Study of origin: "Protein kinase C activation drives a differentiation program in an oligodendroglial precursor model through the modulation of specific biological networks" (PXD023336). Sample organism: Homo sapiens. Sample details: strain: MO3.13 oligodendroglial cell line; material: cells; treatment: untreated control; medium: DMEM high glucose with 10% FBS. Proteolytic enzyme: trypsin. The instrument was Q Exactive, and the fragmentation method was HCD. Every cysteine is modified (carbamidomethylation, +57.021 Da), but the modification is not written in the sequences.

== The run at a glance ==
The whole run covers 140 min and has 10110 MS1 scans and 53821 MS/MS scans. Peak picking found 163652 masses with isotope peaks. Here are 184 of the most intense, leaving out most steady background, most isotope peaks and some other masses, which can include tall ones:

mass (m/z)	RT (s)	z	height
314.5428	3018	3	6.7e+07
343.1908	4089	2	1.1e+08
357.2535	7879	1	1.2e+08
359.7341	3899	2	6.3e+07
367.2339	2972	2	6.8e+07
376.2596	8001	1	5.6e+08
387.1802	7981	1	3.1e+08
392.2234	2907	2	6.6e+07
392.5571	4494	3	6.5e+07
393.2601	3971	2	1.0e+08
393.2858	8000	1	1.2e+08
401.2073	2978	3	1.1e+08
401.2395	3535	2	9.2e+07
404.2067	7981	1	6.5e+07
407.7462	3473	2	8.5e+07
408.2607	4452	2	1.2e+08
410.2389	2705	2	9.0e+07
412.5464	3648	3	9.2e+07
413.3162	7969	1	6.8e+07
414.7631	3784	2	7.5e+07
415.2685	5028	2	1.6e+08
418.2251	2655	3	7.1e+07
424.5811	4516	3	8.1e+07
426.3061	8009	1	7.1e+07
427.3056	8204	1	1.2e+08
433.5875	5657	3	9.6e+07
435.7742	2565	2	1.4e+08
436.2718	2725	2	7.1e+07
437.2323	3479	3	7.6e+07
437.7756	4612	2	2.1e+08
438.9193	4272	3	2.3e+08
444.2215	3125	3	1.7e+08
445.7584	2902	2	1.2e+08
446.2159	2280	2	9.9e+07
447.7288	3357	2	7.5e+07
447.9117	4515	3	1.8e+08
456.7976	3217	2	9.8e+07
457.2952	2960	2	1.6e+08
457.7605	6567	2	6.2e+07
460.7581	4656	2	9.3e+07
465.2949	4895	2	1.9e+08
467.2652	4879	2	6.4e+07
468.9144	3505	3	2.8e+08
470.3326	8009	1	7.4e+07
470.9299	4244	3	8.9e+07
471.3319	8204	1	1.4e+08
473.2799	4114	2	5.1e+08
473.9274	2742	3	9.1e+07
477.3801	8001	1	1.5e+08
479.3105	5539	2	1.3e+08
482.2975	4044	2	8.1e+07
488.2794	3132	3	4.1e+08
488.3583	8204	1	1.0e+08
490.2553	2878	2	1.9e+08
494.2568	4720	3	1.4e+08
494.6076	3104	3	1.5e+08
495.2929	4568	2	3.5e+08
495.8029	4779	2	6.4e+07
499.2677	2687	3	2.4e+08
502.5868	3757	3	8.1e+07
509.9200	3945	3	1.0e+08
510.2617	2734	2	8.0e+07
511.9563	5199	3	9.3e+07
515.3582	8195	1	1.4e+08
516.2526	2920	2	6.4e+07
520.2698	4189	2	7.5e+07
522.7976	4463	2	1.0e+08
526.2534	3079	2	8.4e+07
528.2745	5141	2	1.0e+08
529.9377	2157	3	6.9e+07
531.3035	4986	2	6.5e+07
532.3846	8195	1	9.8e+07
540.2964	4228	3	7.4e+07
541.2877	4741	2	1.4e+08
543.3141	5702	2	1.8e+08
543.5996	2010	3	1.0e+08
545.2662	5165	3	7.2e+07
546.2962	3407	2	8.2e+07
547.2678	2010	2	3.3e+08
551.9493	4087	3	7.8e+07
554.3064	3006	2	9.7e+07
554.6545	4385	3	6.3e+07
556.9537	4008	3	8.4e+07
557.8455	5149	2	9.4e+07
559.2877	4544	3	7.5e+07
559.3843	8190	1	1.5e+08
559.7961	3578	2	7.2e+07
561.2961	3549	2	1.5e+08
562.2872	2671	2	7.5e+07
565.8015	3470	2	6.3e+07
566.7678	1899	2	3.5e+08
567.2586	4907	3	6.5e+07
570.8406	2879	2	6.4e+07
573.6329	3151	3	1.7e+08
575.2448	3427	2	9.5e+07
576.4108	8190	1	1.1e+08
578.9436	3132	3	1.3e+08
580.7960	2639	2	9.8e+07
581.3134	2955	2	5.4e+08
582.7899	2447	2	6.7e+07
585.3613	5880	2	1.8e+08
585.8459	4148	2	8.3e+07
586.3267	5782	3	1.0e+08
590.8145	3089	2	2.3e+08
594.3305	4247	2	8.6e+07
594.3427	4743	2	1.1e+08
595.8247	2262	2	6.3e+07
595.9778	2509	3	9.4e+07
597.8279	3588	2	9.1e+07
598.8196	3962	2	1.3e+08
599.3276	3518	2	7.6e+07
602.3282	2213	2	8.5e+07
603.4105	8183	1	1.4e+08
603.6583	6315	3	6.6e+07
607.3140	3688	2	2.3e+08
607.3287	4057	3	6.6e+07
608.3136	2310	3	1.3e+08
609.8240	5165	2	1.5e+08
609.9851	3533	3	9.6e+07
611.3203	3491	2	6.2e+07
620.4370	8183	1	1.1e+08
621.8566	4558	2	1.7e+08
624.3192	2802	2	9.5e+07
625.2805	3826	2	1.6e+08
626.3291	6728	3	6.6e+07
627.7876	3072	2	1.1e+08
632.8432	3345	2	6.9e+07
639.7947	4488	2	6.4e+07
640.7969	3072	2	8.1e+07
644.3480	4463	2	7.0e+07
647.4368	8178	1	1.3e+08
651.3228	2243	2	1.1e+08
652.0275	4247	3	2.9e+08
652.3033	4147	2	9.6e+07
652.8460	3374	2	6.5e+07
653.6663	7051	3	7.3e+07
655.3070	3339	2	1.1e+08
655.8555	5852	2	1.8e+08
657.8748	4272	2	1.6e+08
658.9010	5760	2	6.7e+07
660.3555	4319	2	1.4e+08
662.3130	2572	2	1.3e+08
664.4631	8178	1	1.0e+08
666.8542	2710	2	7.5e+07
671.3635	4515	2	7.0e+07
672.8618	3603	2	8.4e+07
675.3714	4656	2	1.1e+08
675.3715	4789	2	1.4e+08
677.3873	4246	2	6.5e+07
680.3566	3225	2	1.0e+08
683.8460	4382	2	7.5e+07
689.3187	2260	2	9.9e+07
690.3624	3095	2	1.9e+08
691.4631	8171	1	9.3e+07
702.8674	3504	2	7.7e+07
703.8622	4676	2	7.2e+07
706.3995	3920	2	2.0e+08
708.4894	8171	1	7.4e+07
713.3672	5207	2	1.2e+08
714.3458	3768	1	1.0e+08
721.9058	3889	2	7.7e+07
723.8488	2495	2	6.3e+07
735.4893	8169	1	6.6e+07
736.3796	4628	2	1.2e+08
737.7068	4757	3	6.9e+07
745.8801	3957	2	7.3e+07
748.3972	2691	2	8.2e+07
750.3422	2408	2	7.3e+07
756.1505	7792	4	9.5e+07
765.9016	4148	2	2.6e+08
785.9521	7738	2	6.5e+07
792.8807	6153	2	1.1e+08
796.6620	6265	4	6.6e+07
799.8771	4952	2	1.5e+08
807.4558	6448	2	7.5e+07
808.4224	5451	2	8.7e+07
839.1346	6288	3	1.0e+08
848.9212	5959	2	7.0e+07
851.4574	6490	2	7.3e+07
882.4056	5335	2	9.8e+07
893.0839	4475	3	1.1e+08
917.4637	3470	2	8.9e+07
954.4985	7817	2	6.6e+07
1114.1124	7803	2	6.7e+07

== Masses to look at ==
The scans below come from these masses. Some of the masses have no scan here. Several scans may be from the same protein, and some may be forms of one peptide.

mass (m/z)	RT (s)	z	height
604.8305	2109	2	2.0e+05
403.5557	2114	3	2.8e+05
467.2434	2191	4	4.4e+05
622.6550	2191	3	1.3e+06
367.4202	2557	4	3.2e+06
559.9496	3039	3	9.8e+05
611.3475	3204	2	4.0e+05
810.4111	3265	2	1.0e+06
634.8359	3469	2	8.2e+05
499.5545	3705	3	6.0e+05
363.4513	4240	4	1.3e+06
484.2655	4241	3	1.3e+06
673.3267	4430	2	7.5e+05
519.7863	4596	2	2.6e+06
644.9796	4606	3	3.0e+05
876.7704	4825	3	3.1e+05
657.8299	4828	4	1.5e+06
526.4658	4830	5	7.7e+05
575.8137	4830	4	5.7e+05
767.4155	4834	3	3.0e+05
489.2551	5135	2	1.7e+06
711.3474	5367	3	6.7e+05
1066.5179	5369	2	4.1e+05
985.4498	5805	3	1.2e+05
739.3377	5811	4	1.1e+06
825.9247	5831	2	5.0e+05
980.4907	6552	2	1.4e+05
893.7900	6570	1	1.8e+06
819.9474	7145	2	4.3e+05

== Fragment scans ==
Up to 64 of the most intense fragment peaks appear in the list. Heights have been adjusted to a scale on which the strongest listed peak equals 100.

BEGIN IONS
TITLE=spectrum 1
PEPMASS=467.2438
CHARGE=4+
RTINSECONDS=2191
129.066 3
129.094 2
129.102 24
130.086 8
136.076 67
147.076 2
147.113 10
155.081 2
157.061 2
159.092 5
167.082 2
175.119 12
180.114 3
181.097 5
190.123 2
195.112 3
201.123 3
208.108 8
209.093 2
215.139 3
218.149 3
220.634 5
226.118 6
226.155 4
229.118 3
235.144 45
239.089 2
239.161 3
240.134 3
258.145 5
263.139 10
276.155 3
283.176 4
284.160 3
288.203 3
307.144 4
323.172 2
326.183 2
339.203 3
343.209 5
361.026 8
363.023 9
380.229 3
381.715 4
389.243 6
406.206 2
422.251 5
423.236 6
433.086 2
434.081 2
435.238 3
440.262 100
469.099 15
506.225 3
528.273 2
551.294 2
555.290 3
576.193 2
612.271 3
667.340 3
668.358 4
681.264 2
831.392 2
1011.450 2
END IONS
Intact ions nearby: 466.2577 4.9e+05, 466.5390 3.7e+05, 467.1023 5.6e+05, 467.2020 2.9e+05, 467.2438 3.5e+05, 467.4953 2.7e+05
Peaks accounted for:
  155.081 b2+
  175.119 y1+
  181.097 y3++
  406.206 b5+
  528.273 y10++
Hits: {"GPPGPPGPPGEQGLPGLEGR": "highly likely, 90%"}
From: Collagen alpha-3(V) chain (COL5A3, P25940)

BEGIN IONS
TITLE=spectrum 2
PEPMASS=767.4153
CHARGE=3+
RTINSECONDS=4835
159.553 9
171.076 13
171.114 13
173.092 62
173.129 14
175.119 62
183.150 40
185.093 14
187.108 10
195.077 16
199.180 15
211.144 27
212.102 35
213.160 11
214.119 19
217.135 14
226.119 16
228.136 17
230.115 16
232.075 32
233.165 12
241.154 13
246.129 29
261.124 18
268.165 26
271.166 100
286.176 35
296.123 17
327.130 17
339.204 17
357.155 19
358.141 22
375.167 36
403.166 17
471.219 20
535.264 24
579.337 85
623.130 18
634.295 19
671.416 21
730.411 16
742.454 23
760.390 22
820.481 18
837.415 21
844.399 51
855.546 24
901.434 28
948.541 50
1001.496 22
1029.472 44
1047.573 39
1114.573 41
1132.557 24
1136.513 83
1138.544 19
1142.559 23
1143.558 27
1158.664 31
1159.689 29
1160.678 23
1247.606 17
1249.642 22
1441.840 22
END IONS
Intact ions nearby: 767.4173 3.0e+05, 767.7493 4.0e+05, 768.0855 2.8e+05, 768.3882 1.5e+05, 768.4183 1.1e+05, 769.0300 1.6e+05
Peaks accounted for:
  175.119 y1+
  268.165 int. PLG
  339.204 int. QIP
  471.219 b9-NH3++
  579.337 y5+
  820.481 y7+
  901.434 b8+
  948.541 y9+
  1029.472 b10+
  1114.573 a11+
  1142.559 b11+
  1143.558 b11+ M+1
  1158.664 y11+
Hits: {"RAPTCSLDGALPLGAQIPAVHR": "highly likely, 90%"}
From: FH1/FH2 domain-containing protein 1 (FHOD1, Q9Y613)

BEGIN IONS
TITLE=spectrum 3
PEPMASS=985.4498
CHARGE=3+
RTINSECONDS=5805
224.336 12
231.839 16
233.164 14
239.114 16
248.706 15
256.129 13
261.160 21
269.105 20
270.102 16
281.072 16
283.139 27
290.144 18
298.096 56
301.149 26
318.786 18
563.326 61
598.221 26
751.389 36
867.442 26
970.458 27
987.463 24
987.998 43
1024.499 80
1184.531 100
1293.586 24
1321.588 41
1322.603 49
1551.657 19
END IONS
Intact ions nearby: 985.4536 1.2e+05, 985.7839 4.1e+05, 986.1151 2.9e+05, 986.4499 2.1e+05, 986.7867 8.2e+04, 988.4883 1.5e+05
Peaks accounted for:
  233.164 int. FL-CO
  239.114 int. HT
  261.160 int. FL
  269.105 int. MH
  270.102 int. CH-CO
  283.139 b3-H2O+
  298.096 int. CH
  301.149 b3+
  563.326 y4+
  1024.499 y9+
  1184.531 y10+
  1321.588 y11+
  1322.603 y11+ M+1
Hits: {"NSVCHTATVIANSFMHCGTTSDQFLR": "about even, 60%", "something unlisted": "about even, 40%"}
From: 26S proteasome non-ATPase regulatory subunit 1 (PSMD1, Q99460), if the peptide is right

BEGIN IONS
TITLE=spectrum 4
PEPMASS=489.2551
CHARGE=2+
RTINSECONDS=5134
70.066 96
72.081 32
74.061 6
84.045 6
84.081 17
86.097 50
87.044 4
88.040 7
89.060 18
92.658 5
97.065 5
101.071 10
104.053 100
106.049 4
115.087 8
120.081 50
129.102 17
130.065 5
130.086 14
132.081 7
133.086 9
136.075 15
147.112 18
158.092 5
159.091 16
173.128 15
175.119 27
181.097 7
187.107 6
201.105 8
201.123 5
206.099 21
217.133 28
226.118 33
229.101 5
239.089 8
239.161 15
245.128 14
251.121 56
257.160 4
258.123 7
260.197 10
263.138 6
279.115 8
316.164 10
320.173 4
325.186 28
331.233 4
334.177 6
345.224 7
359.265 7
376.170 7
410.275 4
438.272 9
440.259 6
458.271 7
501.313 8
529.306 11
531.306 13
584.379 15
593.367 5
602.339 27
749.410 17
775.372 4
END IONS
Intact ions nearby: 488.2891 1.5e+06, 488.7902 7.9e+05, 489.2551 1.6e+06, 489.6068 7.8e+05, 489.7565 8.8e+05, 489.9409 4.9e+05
Peaks accounted for:
  70.066 immonium P
  72.081 immonium V
  104.053 immonium M
  120.081 immonium F
  158.092 y1-NH3+
  159.091 immonium W
  175.119 y1+
  201.105 a2+
  217.133 int. PF-CO
  229.101 b2+
  245.128 int. PF
  257.160 y2-NH3+
  258.123 int. AW
  316.164 int. PFA
  345.224 y3+
  376.170 b3+
  531.306 y4+
  602.339 y5+
  749.410 y6+
Hits: {"MPFAWAVR": "almost certain, 99%"}
From: Dedicator of cytokinesis protein 10 (DOCK10, Q96BY6)

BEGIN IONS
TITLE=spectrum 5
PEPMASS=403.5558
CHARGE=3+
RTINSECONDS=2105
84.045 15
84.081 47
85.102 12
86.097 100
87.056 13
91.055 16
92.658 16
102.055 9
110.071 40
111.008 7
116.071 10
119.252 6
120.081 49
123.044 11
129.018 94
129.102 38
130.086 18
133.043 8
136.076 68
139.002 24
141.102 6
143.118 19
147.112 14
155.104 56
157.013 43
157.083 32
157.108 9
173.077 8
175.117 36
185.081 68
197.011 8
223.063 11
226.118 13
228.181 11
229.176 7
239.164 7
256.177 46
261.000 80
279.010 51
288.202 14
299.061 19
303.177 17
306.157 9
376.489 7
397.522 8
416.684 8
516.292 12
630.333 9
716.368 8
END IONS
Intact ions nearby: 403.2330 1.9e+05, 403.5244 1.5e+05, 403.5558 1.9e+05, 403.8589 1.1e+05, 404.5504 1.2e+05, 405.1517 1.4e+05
Peaks accounted for:
  84.045 immonium Q-NH3
  86.097 immonium L/I
  87.056 immonium N
  120.081 b2-NH3++
  136.076 immonium Y
  157.108 y1-H2O+
  175.117 y1+
  228.181 a2+
  256.177 b2+
  303.177 y2+
  516.292 b4+
  630.333 b5+
Hits: {"RVPYNYLQR": "almost certain, 98%"}
From: Prolyl 3-hydroxylase 2 (P3H2, Q8IVL5)

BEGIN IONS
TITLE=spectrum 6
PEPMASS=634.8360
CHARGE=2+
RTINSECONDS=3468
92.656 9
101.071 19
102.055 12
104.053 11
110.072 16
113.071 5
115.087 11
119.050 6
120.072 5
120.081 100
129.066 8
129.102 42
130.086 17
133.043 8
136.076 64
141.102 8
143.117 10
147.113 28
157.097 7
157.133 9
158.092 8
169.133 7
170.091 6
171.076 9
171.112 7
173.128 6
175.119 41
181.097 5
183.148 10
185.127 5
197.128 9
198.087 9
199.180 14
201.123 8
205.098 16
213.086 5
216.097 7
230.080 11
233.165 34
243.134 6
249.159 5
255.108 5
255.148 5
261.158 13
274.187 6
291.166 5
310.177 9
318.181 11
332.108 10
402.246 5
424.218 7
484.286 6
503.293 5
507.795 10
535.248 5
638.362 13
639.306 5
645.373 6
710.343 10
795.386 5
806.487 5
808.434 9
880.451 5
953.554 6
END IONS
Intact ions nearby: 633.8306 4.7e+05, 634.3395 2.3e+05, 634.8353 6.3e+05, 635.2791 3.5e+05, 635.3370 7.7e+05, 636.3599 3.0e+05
Peaks accounted for:
  120.081 immonium F
  129.102 y1-H2O+
  130.086 y1-NH3+
  136.076 immonium Y
  147.113 y1+
  198.087 int. ASG-H2O
  216.097 int. ASG
  233.165 a2+
  261.158 b2+
  310.177 y2+
  318.181 b3+
  424.218 y3+
  535.248 y5-NH3+
  639.306 y6+
  710.343 y7+
  880.451 y9+
Hits: {"IFGAGLASGANYK": "almost certain, 99%"}
From: Ras-interacting protein 1 (RASIP1, Q5U651)

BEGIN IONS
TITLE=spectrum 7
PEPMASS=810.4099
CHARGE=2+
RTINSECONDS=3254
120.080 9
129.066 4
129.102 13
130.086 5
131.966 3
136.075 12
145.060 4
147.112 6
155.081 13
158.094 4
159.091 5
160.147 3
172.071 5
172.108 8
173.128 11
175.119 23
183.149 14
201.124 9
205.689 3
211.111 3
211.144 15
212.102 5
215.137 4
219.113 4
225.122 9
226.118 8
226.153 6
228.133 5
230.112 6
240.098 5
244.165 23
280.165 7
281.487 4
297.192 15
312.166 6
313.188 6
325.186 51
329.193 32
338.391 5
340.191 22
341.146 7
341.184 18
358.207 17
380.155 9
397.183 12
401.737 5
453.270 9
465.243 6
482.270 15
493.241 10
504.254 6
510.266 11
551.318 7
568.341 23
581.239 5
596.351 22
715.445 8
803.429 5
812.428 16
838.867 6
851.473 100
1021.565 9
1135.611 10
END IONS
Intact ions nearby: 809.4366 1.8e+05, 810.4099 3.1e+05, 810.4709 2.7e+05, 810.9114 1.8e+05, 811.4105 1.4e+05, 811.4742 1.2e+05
Peaks accounted for:
  145.060 a2+
  158.094 y1-NH3+
  175.119 y1+
  226.118 int. PGA
  312.166 y3-NH3+
  325.186 int. GIPG
  329.193 y3+
  397.183 int. PGANG
  482.270 y5-NH3+
  510.266 int. PGANGI
  596.351 y6+
  851.473 y9+
  1135.611 y12+
Hits: {"DGSPGANGIPGTPGIPGR": "highly likely, 90%"}
From: Collagen triple helix repeat-containing protein 1 (CTHRC1, Q96CG8)

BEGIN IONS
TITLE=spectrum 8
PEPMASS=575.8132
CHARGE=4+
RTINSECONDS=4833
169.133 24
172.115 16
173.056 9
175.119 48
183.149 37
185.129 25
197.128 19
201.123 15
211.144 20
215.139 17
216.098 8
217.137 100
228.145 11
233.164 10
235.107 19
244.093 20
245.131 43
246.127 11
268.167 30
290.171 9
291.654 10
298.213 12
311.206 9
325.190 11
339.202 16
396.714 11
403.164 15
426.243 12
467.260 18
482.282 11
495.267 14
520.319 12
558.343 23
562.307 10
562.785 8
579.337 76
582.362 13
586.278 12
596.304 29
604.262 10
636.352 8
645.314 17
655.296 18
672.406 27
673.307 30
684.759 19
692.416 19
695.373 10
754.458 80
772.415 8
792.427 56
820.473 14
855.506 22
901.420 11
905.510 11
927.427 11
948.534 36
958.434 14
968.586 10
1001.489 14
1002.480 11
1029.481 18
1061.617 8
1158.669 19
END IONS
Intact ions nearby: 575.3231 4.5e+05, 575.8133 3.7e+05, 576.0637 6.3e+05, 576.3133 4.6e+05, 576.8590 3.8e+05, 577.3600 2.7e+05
The same neutral mass as scan 2, in a different charge state and at about the same time. The peaks in common include scan 2's b8+, b10+, y1+, y5+, y7+, y9+ and y11+.
Peaks accounted for:
  175.119 y1+
  228.145 b2+
  244.093 int. DGA
  268.167 int. PLG
  290.171 y5++
  339.202 int. QIP
  426.243 b4+
  467.260 int. PLGAQ
  482.282 y4+
  562.307 y5-NH3+
  562.785 b11-H2O++
  579.337 y5+
  586.278 b5+
  645.314 a6+
  655.296 b6-H2O+
  673.307 b6+
  692.416 y6+
  820.473 y7+
  901.420 b8+
  948.534 y9+
  958.434 b9+
  1029.481 b10+
  1061.617 y10+
  1158.669 y11+
Hits: {"RAPTCSLDGALPLGAQIPAVHR": "almost certain, 99%"}
From: FH1/FH2 domain-containing protein 1 (FHOD1, Q9Y613)

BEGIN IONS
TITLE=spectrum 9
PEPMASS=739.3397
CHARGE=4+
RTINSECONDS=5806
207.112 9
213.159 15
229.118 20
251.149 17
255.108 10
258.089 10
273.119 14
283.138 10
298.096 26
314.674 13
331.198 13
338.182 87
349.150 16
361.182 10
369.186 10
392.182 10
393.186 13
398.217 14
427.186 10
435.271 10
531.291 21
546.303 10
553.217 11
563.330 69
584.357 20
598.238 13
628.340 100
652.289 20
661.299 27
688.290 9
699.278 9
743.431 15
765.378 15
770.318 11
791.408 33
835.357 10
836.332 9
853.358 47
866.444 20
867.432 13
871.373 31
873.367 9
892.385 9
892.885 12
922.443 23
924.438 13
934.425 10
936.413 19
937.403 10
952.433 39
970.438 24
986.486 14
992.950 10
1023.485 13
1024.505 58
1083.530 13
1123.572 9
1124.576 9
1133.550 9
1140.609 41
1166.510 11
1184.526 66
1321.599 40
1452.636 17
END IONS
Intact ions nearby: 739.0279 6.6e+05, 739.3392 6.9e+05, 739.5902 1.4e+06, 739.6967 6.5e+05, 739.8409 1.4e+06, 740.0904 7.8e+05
Peaks accounted for:
  213.159 int. VI
  255.108 int. ANS-H2O
  273.119 int. ANS
  283.138 b3-H2O+
  298.096 int. CH
  349.150 int. NSF
  427.186 b8-H2O++
  435.271 y3+
  546.303 y4-NH3+
  563.330 y4+
  598.238 b5+
  652.289 y11-H2O++
  661.299 y11++
  699.278 b6+
  765.378 y6+
  770.318 b7+
  835.357 y14-NH3++
  853.358 b8-H2O+
  866.444 y7+
  871.373 b8+
  892.385 y15-NH3++
  892.885 y15-NH3++ M+1
  936.413 y16++
  952.433 b9-H2O+
  970.438 b9+
  992.950 y17++
  1024.505 y9+
  1083.530 b10+
  1166.510 y10-H2O+
  1184.526 y10+
  1321.599 y11+
  1452.636 y12+
Hits: {"NSVCHTATVIANSFMHCGTTSDQFLR": "almost certain, 99%"}
From: 26S proteasome non-ATPase regulatory subunit 1 (PSMD1, Q99460)
Probable co-eluting peptide: DLYANTVLSGGTTMYPGIADR (3+, m/z 739.03): b2+ 229.118, y3+ 361.182, b3+ 392.182, y5+ 531.291, y6+ 628.340, y7+ 791.408, y8+ 922.443, y9+ 1023.485

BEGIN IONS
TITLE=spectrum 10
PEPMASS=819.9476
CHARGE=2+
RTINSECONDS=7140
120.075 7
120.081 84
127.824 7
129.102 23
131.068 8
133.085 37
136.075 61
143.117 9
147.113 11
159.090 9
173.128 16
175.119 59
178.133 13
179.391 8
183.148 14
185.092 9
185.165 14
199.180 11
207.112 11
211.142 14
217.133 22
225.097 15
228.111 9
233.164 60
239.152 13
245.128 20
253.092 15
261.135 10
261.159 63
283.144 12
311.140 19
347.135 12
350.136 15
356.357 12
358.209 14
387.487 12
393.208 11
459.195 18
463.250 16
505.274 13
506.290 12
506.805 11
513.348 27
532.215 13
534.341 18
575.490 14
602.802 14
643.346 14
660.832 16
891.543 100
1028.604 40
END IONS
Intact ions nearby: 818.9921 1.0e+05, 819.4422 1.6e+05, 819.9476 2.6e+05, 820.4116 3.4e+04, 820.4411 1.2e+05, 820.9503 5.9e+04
Peaks accounted for:
  120.081 immonium F
  129.102 y1-H2O+
  147.113 y1+
  233.164 a2+
  261.159 b2+
  358.209 y3+
Hits: {"IFHGILIDEKDPNK": "about even, 45%", "LFYADHPFIFLVR picked at isotope +1": "less likely, 25%", "something unlisted": "less likely, 30%"}
The evidence is split between these peptides.
From: Tyrosine-protein kinase RYK (RYK, P34925), if the peptide is right

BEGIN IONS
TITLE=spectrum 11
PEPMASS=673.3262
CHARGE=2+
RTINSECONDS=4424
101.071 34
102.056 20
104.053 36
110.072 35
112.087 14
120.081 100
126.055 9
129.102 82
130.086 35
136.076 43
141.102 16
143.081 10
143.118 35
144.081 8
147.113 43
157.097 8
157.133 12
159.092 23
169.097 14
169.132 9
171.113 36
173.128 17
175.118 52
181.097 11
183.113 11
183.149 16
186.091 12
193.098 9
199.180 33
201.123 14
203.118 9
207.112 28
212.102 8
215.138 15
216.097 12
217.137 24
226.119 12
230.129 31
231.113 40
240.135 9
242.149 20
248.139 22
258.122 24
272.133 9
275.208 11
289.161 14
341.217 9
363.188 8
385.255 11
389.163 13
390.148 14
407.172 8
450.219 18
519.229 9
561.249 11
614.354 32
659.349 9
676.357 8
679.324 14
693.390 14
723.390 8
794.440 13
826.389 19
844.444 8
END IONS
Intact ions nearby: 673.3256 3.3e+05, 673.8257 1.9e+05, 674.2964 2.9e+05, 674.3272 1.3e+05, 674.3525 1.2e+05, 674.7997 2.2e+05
Peaks accounted for:
  101.071 a1+
  102.056 immonium E
  104.053 immonium M
  120.081 immonium F
  129.102 y1-H2O+
  130.086 y1-NH3+
  147.113 y1+
  248.139 a2+
  258.122 b2-H2O+
  363.188 y3+
  389.163 b3-H2O+
  390.148 b3-NH3+
  407.172 b3+
  450.219 y4+
  561.249 y5-NH3+
  679.324 y6+
  826.389 y7+
Hits: {"QFMIFTQSSEK": "almost certain, 99%"}
From: DCN1-like protein 1 (DCUN1D1, Q96GG9)

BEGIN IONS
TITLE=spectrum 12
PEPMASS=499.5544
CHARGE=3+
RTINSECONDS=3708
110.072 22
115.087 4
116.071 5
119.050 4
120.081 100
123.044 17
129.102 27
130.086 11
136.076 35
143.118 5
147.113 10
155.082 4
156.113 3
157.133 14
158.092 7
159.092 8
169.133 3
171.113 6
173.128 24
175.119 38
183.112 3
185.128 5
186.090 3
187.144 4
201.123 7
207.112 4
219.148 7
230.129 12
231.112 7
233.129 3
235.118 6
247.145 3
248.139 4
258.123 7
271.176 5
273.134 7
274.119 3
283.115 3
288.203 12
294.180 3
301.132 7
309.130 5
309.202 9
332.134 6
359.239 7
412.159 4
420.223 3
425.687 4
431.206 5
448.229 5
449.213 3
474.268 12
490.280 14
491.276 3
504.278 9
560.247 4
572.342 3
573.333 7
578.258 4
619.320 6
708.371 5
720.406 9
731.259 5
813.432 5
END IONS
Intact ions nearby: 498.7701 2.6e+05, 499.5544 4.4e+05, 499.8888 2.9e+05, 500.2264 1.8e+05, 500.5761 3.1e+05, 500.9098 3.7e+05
Peaks accounted for:
  110.072 immonium H
  120.081 immonium F
  136.076 immonium Y
  157.133 int. AI-CO
  158.092 y1-NH3+
  175.119 y1+
  185.128 int. AI
  271.176 y2-NH3+
  273.134 a2+
  283.115 b2-H2O+
  288.203 y2+
  301.132 b2+
  359.239 y3+
  412.159 b3-H2O+
  490.280 y4+
  619.320 y5+
  731.259 b6+
Hits: {"HYEADDFEMAIR": "almost certain, 99%"}
From: Prolyl 3-hydroxylase 2 (P3H2, Q8IVL5)

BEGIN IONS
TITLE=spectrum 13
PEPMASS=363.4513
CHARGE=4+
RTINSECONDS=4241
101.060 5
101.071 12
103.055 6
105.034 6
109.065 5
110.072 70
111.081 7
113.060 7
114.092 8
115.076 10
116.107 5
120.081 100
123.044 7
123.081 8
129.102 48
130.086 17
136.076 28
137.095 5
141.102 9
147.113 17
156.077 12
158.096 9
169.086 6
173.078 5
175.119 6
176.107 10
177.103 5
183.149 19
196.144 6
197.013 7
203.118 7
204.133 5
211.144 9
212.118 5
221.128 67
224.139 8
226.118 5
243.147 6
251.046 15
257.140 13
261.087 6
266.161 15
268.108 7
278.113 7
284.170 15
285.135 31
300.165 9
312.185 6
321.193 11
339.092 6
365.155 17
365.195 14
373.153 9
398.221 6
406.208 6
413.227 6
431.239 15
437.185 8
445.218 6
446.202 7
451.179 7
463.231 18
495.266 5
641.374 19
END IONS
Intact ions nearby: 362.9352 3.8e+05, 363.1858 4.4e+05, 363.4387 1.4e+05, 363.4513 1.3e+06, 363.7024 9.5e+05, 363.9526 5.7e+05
Peaks accounted for:
  110.072 immonium H
  120.081 immonium F
  129.102 y1-H2O+
  130.086 y1-NH3+
  136.076 immonium Y
  147.113 y1+
  226.118 b2-NH3+
  243.147 b2+
  266.161 y2-H2O+
  284.170 y2+
  321.193 y5++
  398.221 int. IFH
  406.208 b3+
  413.227 y3-H2O+
  431.239 y3+
  445.218 b4-H2O+
  446.202 b4-NH3+
  463.231 b4+
  641.374 y5+
Hits: {"KNYGVTFPIFHK": "almost certain, 99%"}
From: Probable glutathione peroxidase 8 (GPX8, Q8TED1)

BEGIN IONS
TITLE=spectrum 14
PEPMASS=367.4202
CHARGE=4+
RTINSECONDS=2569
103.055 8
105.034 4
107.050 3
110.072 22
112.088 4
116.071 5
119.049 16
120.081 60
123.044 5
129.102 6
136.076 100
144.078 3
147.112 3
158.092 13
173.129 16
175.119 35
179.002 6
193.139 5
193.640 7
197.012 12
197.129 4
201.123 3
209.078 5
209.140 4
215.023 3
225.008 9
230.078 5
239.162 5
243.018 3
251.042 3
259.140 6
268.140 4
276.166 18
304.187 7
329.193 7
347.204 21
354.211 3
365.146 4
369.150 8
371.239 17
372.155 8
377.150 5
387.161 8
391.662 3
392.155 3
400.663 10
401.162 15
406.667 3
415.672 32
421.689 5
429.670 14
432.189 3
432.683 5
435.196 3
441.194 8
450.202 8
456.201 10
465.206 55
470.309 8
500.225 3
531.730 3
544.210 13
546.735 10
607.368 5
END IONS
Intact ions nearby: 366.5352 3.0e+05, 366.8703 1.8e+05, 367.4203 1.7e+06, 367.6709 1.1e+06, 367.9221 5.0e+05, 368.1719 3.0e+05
Peaks accounted for:
  112.088 immonium R-NH3
  158.092 y1-NH3+
  175.119 y1+
  259.140 y5-H2O++
  268.140 y5++
  432.189 y7-H2O++
  432.683 y7-NH3++
  441.194 y7++
Hits: {"EDDLLWCATTSR": "more likely than not, 80%", "EDDLLWCATSTR": "less likely, 5%"}
These differ by one swap of neighbours.
From: Secretory phospholipase A2 receptor (PLA2R1, Q13018), if the peptide is right

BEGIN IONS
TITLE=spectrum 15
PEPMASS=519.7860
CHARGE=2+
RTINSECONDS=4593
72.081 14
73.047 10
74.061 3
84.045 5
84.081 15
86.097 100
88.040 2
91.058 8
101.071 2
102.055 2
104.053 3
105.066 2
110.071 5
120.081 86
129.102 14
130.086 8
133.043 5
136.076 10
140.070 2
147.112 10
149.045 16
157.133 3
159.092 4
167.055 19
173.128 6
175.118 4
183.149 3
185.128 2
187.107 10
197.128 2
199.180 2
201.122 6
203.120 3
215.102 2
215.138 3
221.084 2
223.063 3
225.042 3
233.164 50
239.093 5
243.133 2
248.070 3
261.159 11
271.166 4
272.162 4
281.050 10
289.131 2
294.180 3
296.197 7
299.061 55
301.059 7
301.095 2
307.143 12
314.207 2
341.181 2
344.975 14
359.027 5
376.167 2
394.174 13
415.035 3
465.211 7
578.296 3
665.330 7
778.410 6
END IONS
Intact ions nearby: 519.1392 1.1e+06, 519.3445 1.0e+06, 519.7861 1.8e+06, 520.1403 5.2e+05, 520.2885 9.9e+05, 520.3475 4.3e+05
Peaks accounted for:
  84.081 immonium K-NH3
  86.097 immonium L/I
  120.081 immonium F
  129.102 y1-H2O+
  130.086 y1-NH3+
  133.043 immonium C(cam)
  147.112 y1+
  157.133 int. LA-CO
  173.128 int. LS-CO
  185.128 int. LA
  201.122 int. LS
  233.164 a2+
  248.070 int. SC
  261.159 b2+
  272.162 int. SLA
  289.131 y2-H2O+
  296.197 int. ILS-H2O
  307.143 y2+
  314.207 int. ILS
  376.167 y3-H2O+
  394.174 y3+
  465.211 y4+
  578.296 y5+
  665.330 y6+
  778.410 y7+
Hits: {"FILSLASCK": "almost certain, 99%"}
From: RNA cytidine acetyltransferase (NAT10, Q9H0A0)

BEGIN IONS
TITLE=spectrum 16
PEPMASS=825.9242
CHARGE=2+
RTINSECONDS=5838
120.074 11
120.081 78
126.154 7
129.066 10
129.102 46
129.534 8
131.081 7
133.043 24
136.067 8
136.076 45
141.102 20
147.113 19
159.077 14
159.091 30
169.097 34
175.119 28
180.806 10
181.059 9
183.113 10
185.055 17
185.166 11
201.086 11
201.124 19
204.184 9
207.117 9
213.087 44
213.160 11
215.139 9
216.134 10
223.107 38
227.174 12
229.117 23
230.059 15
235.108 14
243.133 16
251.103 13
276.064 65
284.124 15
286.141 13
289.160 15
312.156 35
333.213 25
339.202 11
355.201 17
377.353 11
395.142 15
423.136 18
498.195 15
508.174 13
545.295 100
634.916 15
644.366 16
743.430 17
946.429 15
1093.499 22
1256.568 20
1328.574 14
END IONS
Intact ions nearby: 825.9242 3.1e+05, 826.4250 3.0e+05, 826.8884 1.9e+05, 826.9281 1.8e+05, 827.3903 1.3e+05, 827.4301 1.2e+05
Peaks accounted for:
  120.081 immonium F
  129.102 y1-H2O+
  133.043 a1+
  147.113 y1+
  216.134 y2-H2O+
  276.064 b2+
  312.156 int. VPD
  333.213 y3+
  395.142 a3+
  423.136 b3+
  545.295 y5+
  644.366 y6+
  743.430 y7+
Hits: {"CDFTGTLIVVPDVSK": "almost certain, 99%"}
From: DNA replication licensing factor MCM6 (MCM6, Q14566)

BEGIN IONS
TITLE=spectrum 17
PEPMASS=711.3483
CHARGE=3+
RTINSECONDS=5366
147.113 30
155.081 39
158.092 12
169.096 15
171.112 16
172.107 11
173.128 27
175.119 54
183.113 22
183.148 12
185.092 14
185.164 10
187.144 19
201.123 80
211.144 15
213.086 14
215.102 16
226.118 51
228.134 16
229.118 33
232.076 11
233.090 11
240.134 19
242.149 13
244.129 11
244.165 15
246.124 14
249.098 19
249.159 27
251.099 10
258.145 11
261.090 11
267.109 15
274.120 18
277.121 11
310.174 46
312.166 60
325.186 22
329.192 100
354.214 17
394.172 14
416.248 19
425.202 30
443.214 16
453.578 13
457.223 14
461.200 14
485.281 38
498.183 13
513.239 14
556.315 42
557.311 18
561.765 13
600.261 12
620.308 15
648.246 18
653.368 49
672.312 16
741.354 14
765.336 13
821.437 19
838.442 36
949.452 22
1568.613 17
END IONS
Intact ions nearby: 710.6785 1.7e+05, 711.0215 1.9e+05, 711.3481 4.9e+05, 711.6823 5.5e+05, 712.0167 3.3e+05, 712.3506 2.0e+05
Peaks accounted for:
  155.081 int. GP
  158.092 y1-NH3+
  169.096 int. PA
  175.119 y1+
  201.123 a2+
  215.102 int. VD
  226.118 int. GPA
  228.134 int. AGV
  229.118 b2+
  242.149 int. LQ
  246.124 int. CL-CO
  274.120 int. CL
  310.174 b3-H2O+
  312.166 y3-NH3+
  325.186 int. PAGV
  329.192 y3+
  425.202 b4-H2O+
  443.214 b4+
  485.281 y5+
  556.315 y6+
  653.368 y7+
  821.437 y9-NH3+
  838.442 y9+
Hits: {"EVVDLYNGMCLQGPAGVPGR": "highly likely, 90%"}
From: Collagen triple helix repeat-containing protein 1 (CTHRC1, Q96CG8)

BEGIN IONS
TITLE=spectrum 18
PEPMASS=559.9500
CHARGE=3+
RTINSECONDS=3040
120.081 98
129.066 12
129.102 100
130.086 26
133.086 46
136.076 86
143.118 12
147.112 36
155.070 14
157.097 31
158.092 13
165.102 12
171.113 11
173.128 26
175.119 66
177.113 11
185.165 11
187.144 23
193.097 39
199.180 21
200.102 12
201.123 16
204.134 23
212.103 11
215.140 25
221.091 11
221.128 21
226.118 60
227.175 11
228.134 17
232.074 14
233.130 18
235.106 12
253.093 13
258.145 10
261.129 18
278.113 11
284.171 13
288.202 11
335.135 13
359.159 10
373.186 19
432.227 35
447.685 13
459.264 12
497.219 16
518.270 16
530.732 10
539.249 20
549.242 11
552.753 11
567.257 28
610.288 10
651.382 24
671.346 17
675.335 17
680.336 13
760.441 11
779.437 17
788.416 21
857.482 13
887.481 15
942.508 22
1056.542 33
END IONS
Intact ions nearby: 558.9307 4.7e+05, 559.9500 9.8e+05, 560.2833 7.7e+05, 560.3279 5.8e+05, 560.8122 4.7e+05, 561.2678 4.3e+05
Peaks accounted for:
  129.102 a2+
  136.076 immonium Y
  157.097 b2+
  158.092 y1-NH3+
  175.119 y1+
  200.102 int. GAA
  228.134 b3+
  288.202 y2+
  651.382 y5+
  779.437 y6+
  942.508 y7+
  1056.542 y8+
Hits: {"VGAAADHNYQSYILR": "almost certain, 99%"}
From: FH1/FH2 domain-containing protein 1 (FHOD1, Q9Y613)

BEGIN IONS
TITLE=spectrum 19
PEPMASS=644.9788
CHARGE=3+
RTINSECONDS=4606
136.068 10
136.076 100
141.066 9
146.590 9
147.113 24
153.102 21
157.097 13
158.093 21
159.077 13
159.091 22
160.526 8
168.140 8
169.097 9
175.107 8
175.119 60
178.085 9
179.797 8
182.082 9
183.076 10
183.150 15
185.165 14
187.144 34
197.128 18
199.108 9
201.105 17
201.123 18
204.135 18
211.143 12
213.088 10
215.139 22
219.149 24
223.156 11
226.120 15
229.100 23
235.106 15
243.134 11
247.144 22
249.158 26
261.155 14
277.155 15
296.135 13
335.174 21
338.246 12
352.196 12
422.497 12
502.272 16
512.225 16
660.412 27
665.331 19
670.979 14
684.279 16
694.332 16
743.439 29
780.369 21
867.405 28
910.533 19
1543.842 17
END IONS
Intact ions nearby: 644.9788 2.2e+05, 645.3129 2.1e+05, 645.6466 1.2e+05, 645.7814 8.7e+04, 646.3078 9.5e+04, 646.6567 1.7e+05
Peaks accounted for:
  136.076 immonium Y
  158.093 y1-NH3+
  175.119 y1+
  352.196 b3+
  502.272 y5+
  512.225 b4+
  665.331 y6+
  780.369 y7+
  867.405 y8+
Hits: {"THLCIAQELSDYAAQGR": "highly likely, 90%"}
From: Tetratricopeptide repeat protein 28 (TTC28, Q96AY4)

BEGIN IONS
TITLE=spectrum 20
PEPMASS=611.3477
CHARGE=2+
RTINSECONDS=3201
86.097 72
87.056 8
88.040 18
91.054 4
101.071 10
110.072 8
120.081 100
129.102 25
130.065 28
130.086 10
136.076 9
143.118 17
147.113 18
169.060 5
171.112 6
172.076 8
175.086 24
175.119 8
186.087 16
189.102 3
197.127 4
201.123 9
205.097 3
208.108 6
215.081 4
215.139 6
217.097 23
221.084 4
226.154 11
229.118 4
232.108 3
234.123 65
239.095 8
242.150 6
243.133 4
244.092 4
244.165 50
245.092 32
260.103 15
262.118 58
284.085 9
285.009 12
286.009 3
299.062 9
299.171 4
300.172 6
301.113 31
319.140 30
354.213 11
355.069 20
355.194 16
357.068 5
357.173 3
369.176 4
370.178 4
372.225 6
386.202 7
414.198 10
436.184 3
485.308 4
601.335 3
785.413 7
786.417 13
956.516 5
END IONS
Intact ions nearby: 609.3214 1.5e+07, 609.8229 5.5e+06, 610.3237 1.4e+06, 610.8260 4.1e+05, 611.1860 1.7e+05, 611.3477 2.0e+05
Peaks accounted for:
  86.097 immonium L/I
  88.040 immonium D
  101.071 a2+
  129.102 y1-H2O+
  130.086 y1-NH3+
  147.113 y1+
  186.087 b3+
  226.154 y2-H2O+
  244.165 y2+
Hits: {"AGGGDLLLPPSPK": "about even, 50%", "something unlisted": "about even, 50%"}
From: Brefeldin A-inhibited guanine nucleotide-exchange protein 3 (ARFGEF3, Q5TH69), if the peptide is right

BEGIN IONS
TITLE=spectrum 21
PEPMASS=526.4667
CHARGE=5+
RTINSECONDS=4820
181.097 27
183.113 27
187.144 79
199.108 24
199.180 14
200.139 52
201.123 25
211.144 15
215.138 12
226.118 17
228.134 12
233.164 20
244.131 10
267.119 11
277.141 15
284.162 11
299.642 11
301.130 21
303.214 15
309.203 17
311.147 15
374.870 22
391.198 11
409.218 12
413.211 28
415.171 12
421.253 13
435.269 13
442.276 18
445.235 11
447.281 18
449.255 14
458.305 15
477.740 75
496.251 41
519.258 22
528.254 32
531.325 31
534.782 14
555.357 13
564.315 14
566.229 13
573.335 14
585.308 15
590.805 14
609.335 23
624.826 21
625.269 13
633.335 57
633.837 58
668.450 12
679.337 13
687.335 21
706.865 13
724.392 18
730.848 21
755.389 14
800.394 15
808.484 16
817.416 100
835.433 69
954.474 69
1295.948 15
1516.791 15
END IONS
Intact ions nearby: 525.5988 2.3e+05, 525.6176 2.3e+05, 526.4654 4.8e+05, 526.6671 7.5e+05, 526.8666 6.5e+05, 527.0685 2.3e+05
Peaks accounted for:
  200.139 a2+
  228.134 b2+
  303.214 y2+
  391.198 b3+
  409.218 y7++
  415.171 int. YHN
  477.740 y8++
  528.254 b4+
  531.325 y4+
  624.826 y11-NH3++
  625.269 b5-NH3+
  633.335 y11++
  633.837 y11++ M+1
  706.865 y12++
  730.848 b12++
  755.389 b6+
  800.394 y7-NH3+
  817.416 y7+
  954.474 y8+
Hits: {"NLYHNLCTSLFPTIHGNDEVKR": "almost certain, 99%"}
From: DNA replication licensing factor MCM6 (MCM6, Q14566)

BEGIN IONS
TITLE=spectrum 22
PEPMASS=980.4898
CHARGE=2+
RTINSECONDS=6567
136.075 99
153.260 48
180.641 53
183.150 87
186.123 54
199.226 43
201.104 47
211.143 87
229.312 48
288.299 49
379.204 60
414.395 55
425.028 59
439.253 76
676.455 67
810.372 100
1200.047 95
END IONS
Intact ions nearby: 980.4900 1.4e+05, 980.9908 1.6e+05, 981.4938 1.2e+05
Peaks accounted for:
  136.075 immonium Y
  183.150 a2+
  211.143 b2+
  379.204 y3+
  810.372 b7+
Hits: {"LPMPPNCPPTLYSLMTK": "about even, 60%", "something unlisted": "about even, 40%"}
From: Focal adhesion kinase 1 (PTK2, Q05397), if the peptide is right

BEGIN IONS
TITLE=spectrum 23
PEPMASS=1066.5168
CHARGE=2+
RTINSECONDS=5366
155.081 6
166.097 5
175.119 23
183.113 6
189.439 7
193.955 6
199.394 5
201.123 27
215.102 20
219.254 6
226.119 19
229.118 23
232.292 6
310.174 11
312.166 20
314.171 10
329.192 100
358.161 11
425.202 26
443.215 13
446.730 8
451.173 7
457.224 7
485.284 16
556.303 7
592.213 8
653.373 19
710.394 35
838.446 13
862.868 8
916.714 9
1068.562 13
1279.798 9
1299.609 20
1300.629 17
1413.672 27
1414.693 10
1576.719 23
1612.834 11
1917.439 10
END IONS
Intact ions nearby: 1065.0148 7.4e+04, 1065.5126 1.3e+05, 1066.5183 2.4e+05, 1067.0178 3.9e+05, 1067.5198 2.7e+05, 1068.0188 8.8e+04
The same neutral mass as scan 17, at another charge and at about the same time. The peaks in common include scan 17's b2+, b4+, y1+, y3+, y5+, y7+ and y9+.
Peaks accounted for:
  155.081 int. GP
  175.119 y1+
  201.123 a2+
  215.102 int. VD
  226.119 int. GPA
  229.118 b2+
  310.174 b3-H2O+
  312.166 y3-NH3+
  314.171 int. VVD
  329.192 y3+
  425.202 b4-H2O+
  443.215 b4+
  485.284 y5+
  556.303 b5+
  653.373 y7+
  710.394 y8+
  838.446 y9+
  1299.609 y13+
  1413.672 y14+
  1576.719 b14+
Hits: {"EVVDLYNGMCLQGPAGVPGR": "almost certain, 99%"}
From: Collagen triple helix repeat-containing protein 1 (CTHRC1, Q96CG8)

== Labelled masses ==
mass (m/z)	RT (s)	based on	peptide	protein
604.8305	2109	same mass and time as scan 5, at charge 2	RVPYNYLQR	P3H2
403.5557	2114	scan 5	RVPYNYLQR	P3H2
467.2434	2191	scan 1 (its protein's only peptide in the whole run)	GPPGPPGPPGEQGLPGLEGR	COL5A3 (rests on one peptide)
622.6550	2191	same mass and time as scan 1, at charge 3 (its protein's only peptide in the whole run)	GPPGPPGPPGEQGLPGLEGR	COL5A3 (rests on one peptide)
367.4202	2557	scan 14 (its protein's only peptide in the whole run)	EDDLLWCATTSR (uncertain)	PLA2R1, if the peptide is right (rests on one peptide)
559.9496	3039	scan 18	VGAAADHNYQSYILR	FHOD1
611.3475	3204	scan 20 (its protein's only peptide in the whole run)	AGGGDLLLPPSPK (uncertain)	ARFGEF3, if the peptide is right (rests on one peptide)
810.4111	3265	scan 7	DGSPGANGIPGTPGIPGR	CTHRC1
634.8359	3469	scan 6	IFGAGLASGANYK	RASIP1
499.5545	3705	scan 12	HYEADDFEMAIR	P3H2
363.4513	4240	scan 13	KNYGVTFPIFHK	GPX8
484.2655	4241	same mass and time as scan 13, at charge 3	KNYGVTFPIFHK	GPX8
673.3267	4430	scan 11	QFMIFTQSSEK	DCUN1D1
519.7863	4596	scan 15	FILSLASCK	NAT10
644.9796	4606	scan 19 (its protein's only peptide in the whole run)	THLCIAQELSDYAAQGR	TTC28 (rests on one peptide)
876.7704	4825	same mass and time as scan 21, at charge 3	NLYHNLCTSLFPTIHGNDEVKR	MCM6
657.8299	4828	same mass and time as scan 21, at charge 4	NLYHNLCTSLFPTIHGNDEVKR	MCM6
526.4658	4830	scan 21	NLYHNLCTSLFPTIHGNDEVKR	MCM6
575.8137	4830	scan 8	RAPTCSLDGALPLGAQIPAVHR	FHOD1
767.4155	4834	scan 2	RAPTCSLDGALPLGAQIPAVHR	FHOD1
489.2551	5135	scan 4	MPFAWAVR	DOCK10
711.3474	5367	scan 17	EVVDLYNGMCLQGPAGVPGR	CTHRC1
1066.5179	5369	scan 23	EVVDLYNGMCLQGPAGVPGR	CTHRC1
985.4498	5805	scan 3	NSVCHTATVIANSFMHCGTTSDQFLR (uncertain)	PSMD1, if the peptide is right
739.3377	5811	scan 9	NSVCHTATVIANSFMHCGTTSDQFLR	PSMD1
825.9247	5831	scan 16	CDFTGTLIVVPDVSK	MCM6
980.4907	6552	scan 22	LPMPPNCPPTLYSLMTK (uncertain)	PTK2, if the peptide is right
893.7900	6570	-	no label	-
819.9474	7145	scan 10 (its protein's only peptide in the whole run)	IFHGILIDEKDPNK (only a guess)	RYK, if the peptide is right (rests on one peptide)

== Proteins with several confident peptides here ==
- Scans 2, 8 and 18: 2 peptides of FH1/FH2 domain-containing protein 1 (FHOD1, Q9Y613). These scans cover residues 39-60 and 168-182 of its 1164 residues.
- Scans 5 and 12: 2 peptides of Prolyl 3-hydroxylase 2 (P3H2, Q8IVL5). These scans cover residues 148-156 and 220-231 of its 708 residues.
- Scans 7, 17 and 23: 2 peptides of Collagen triple helix repeat-containing protein 1 (CTHRC1, Q96CG8). These scans cover residues 46-83 of its 243 residues.
- Scans 16 and 21: 2 peptides of DNA replication licensing factor MCM6 (MCM6, Q14566). These scans cover residues 242-256 and 345-366 of its 821 residues.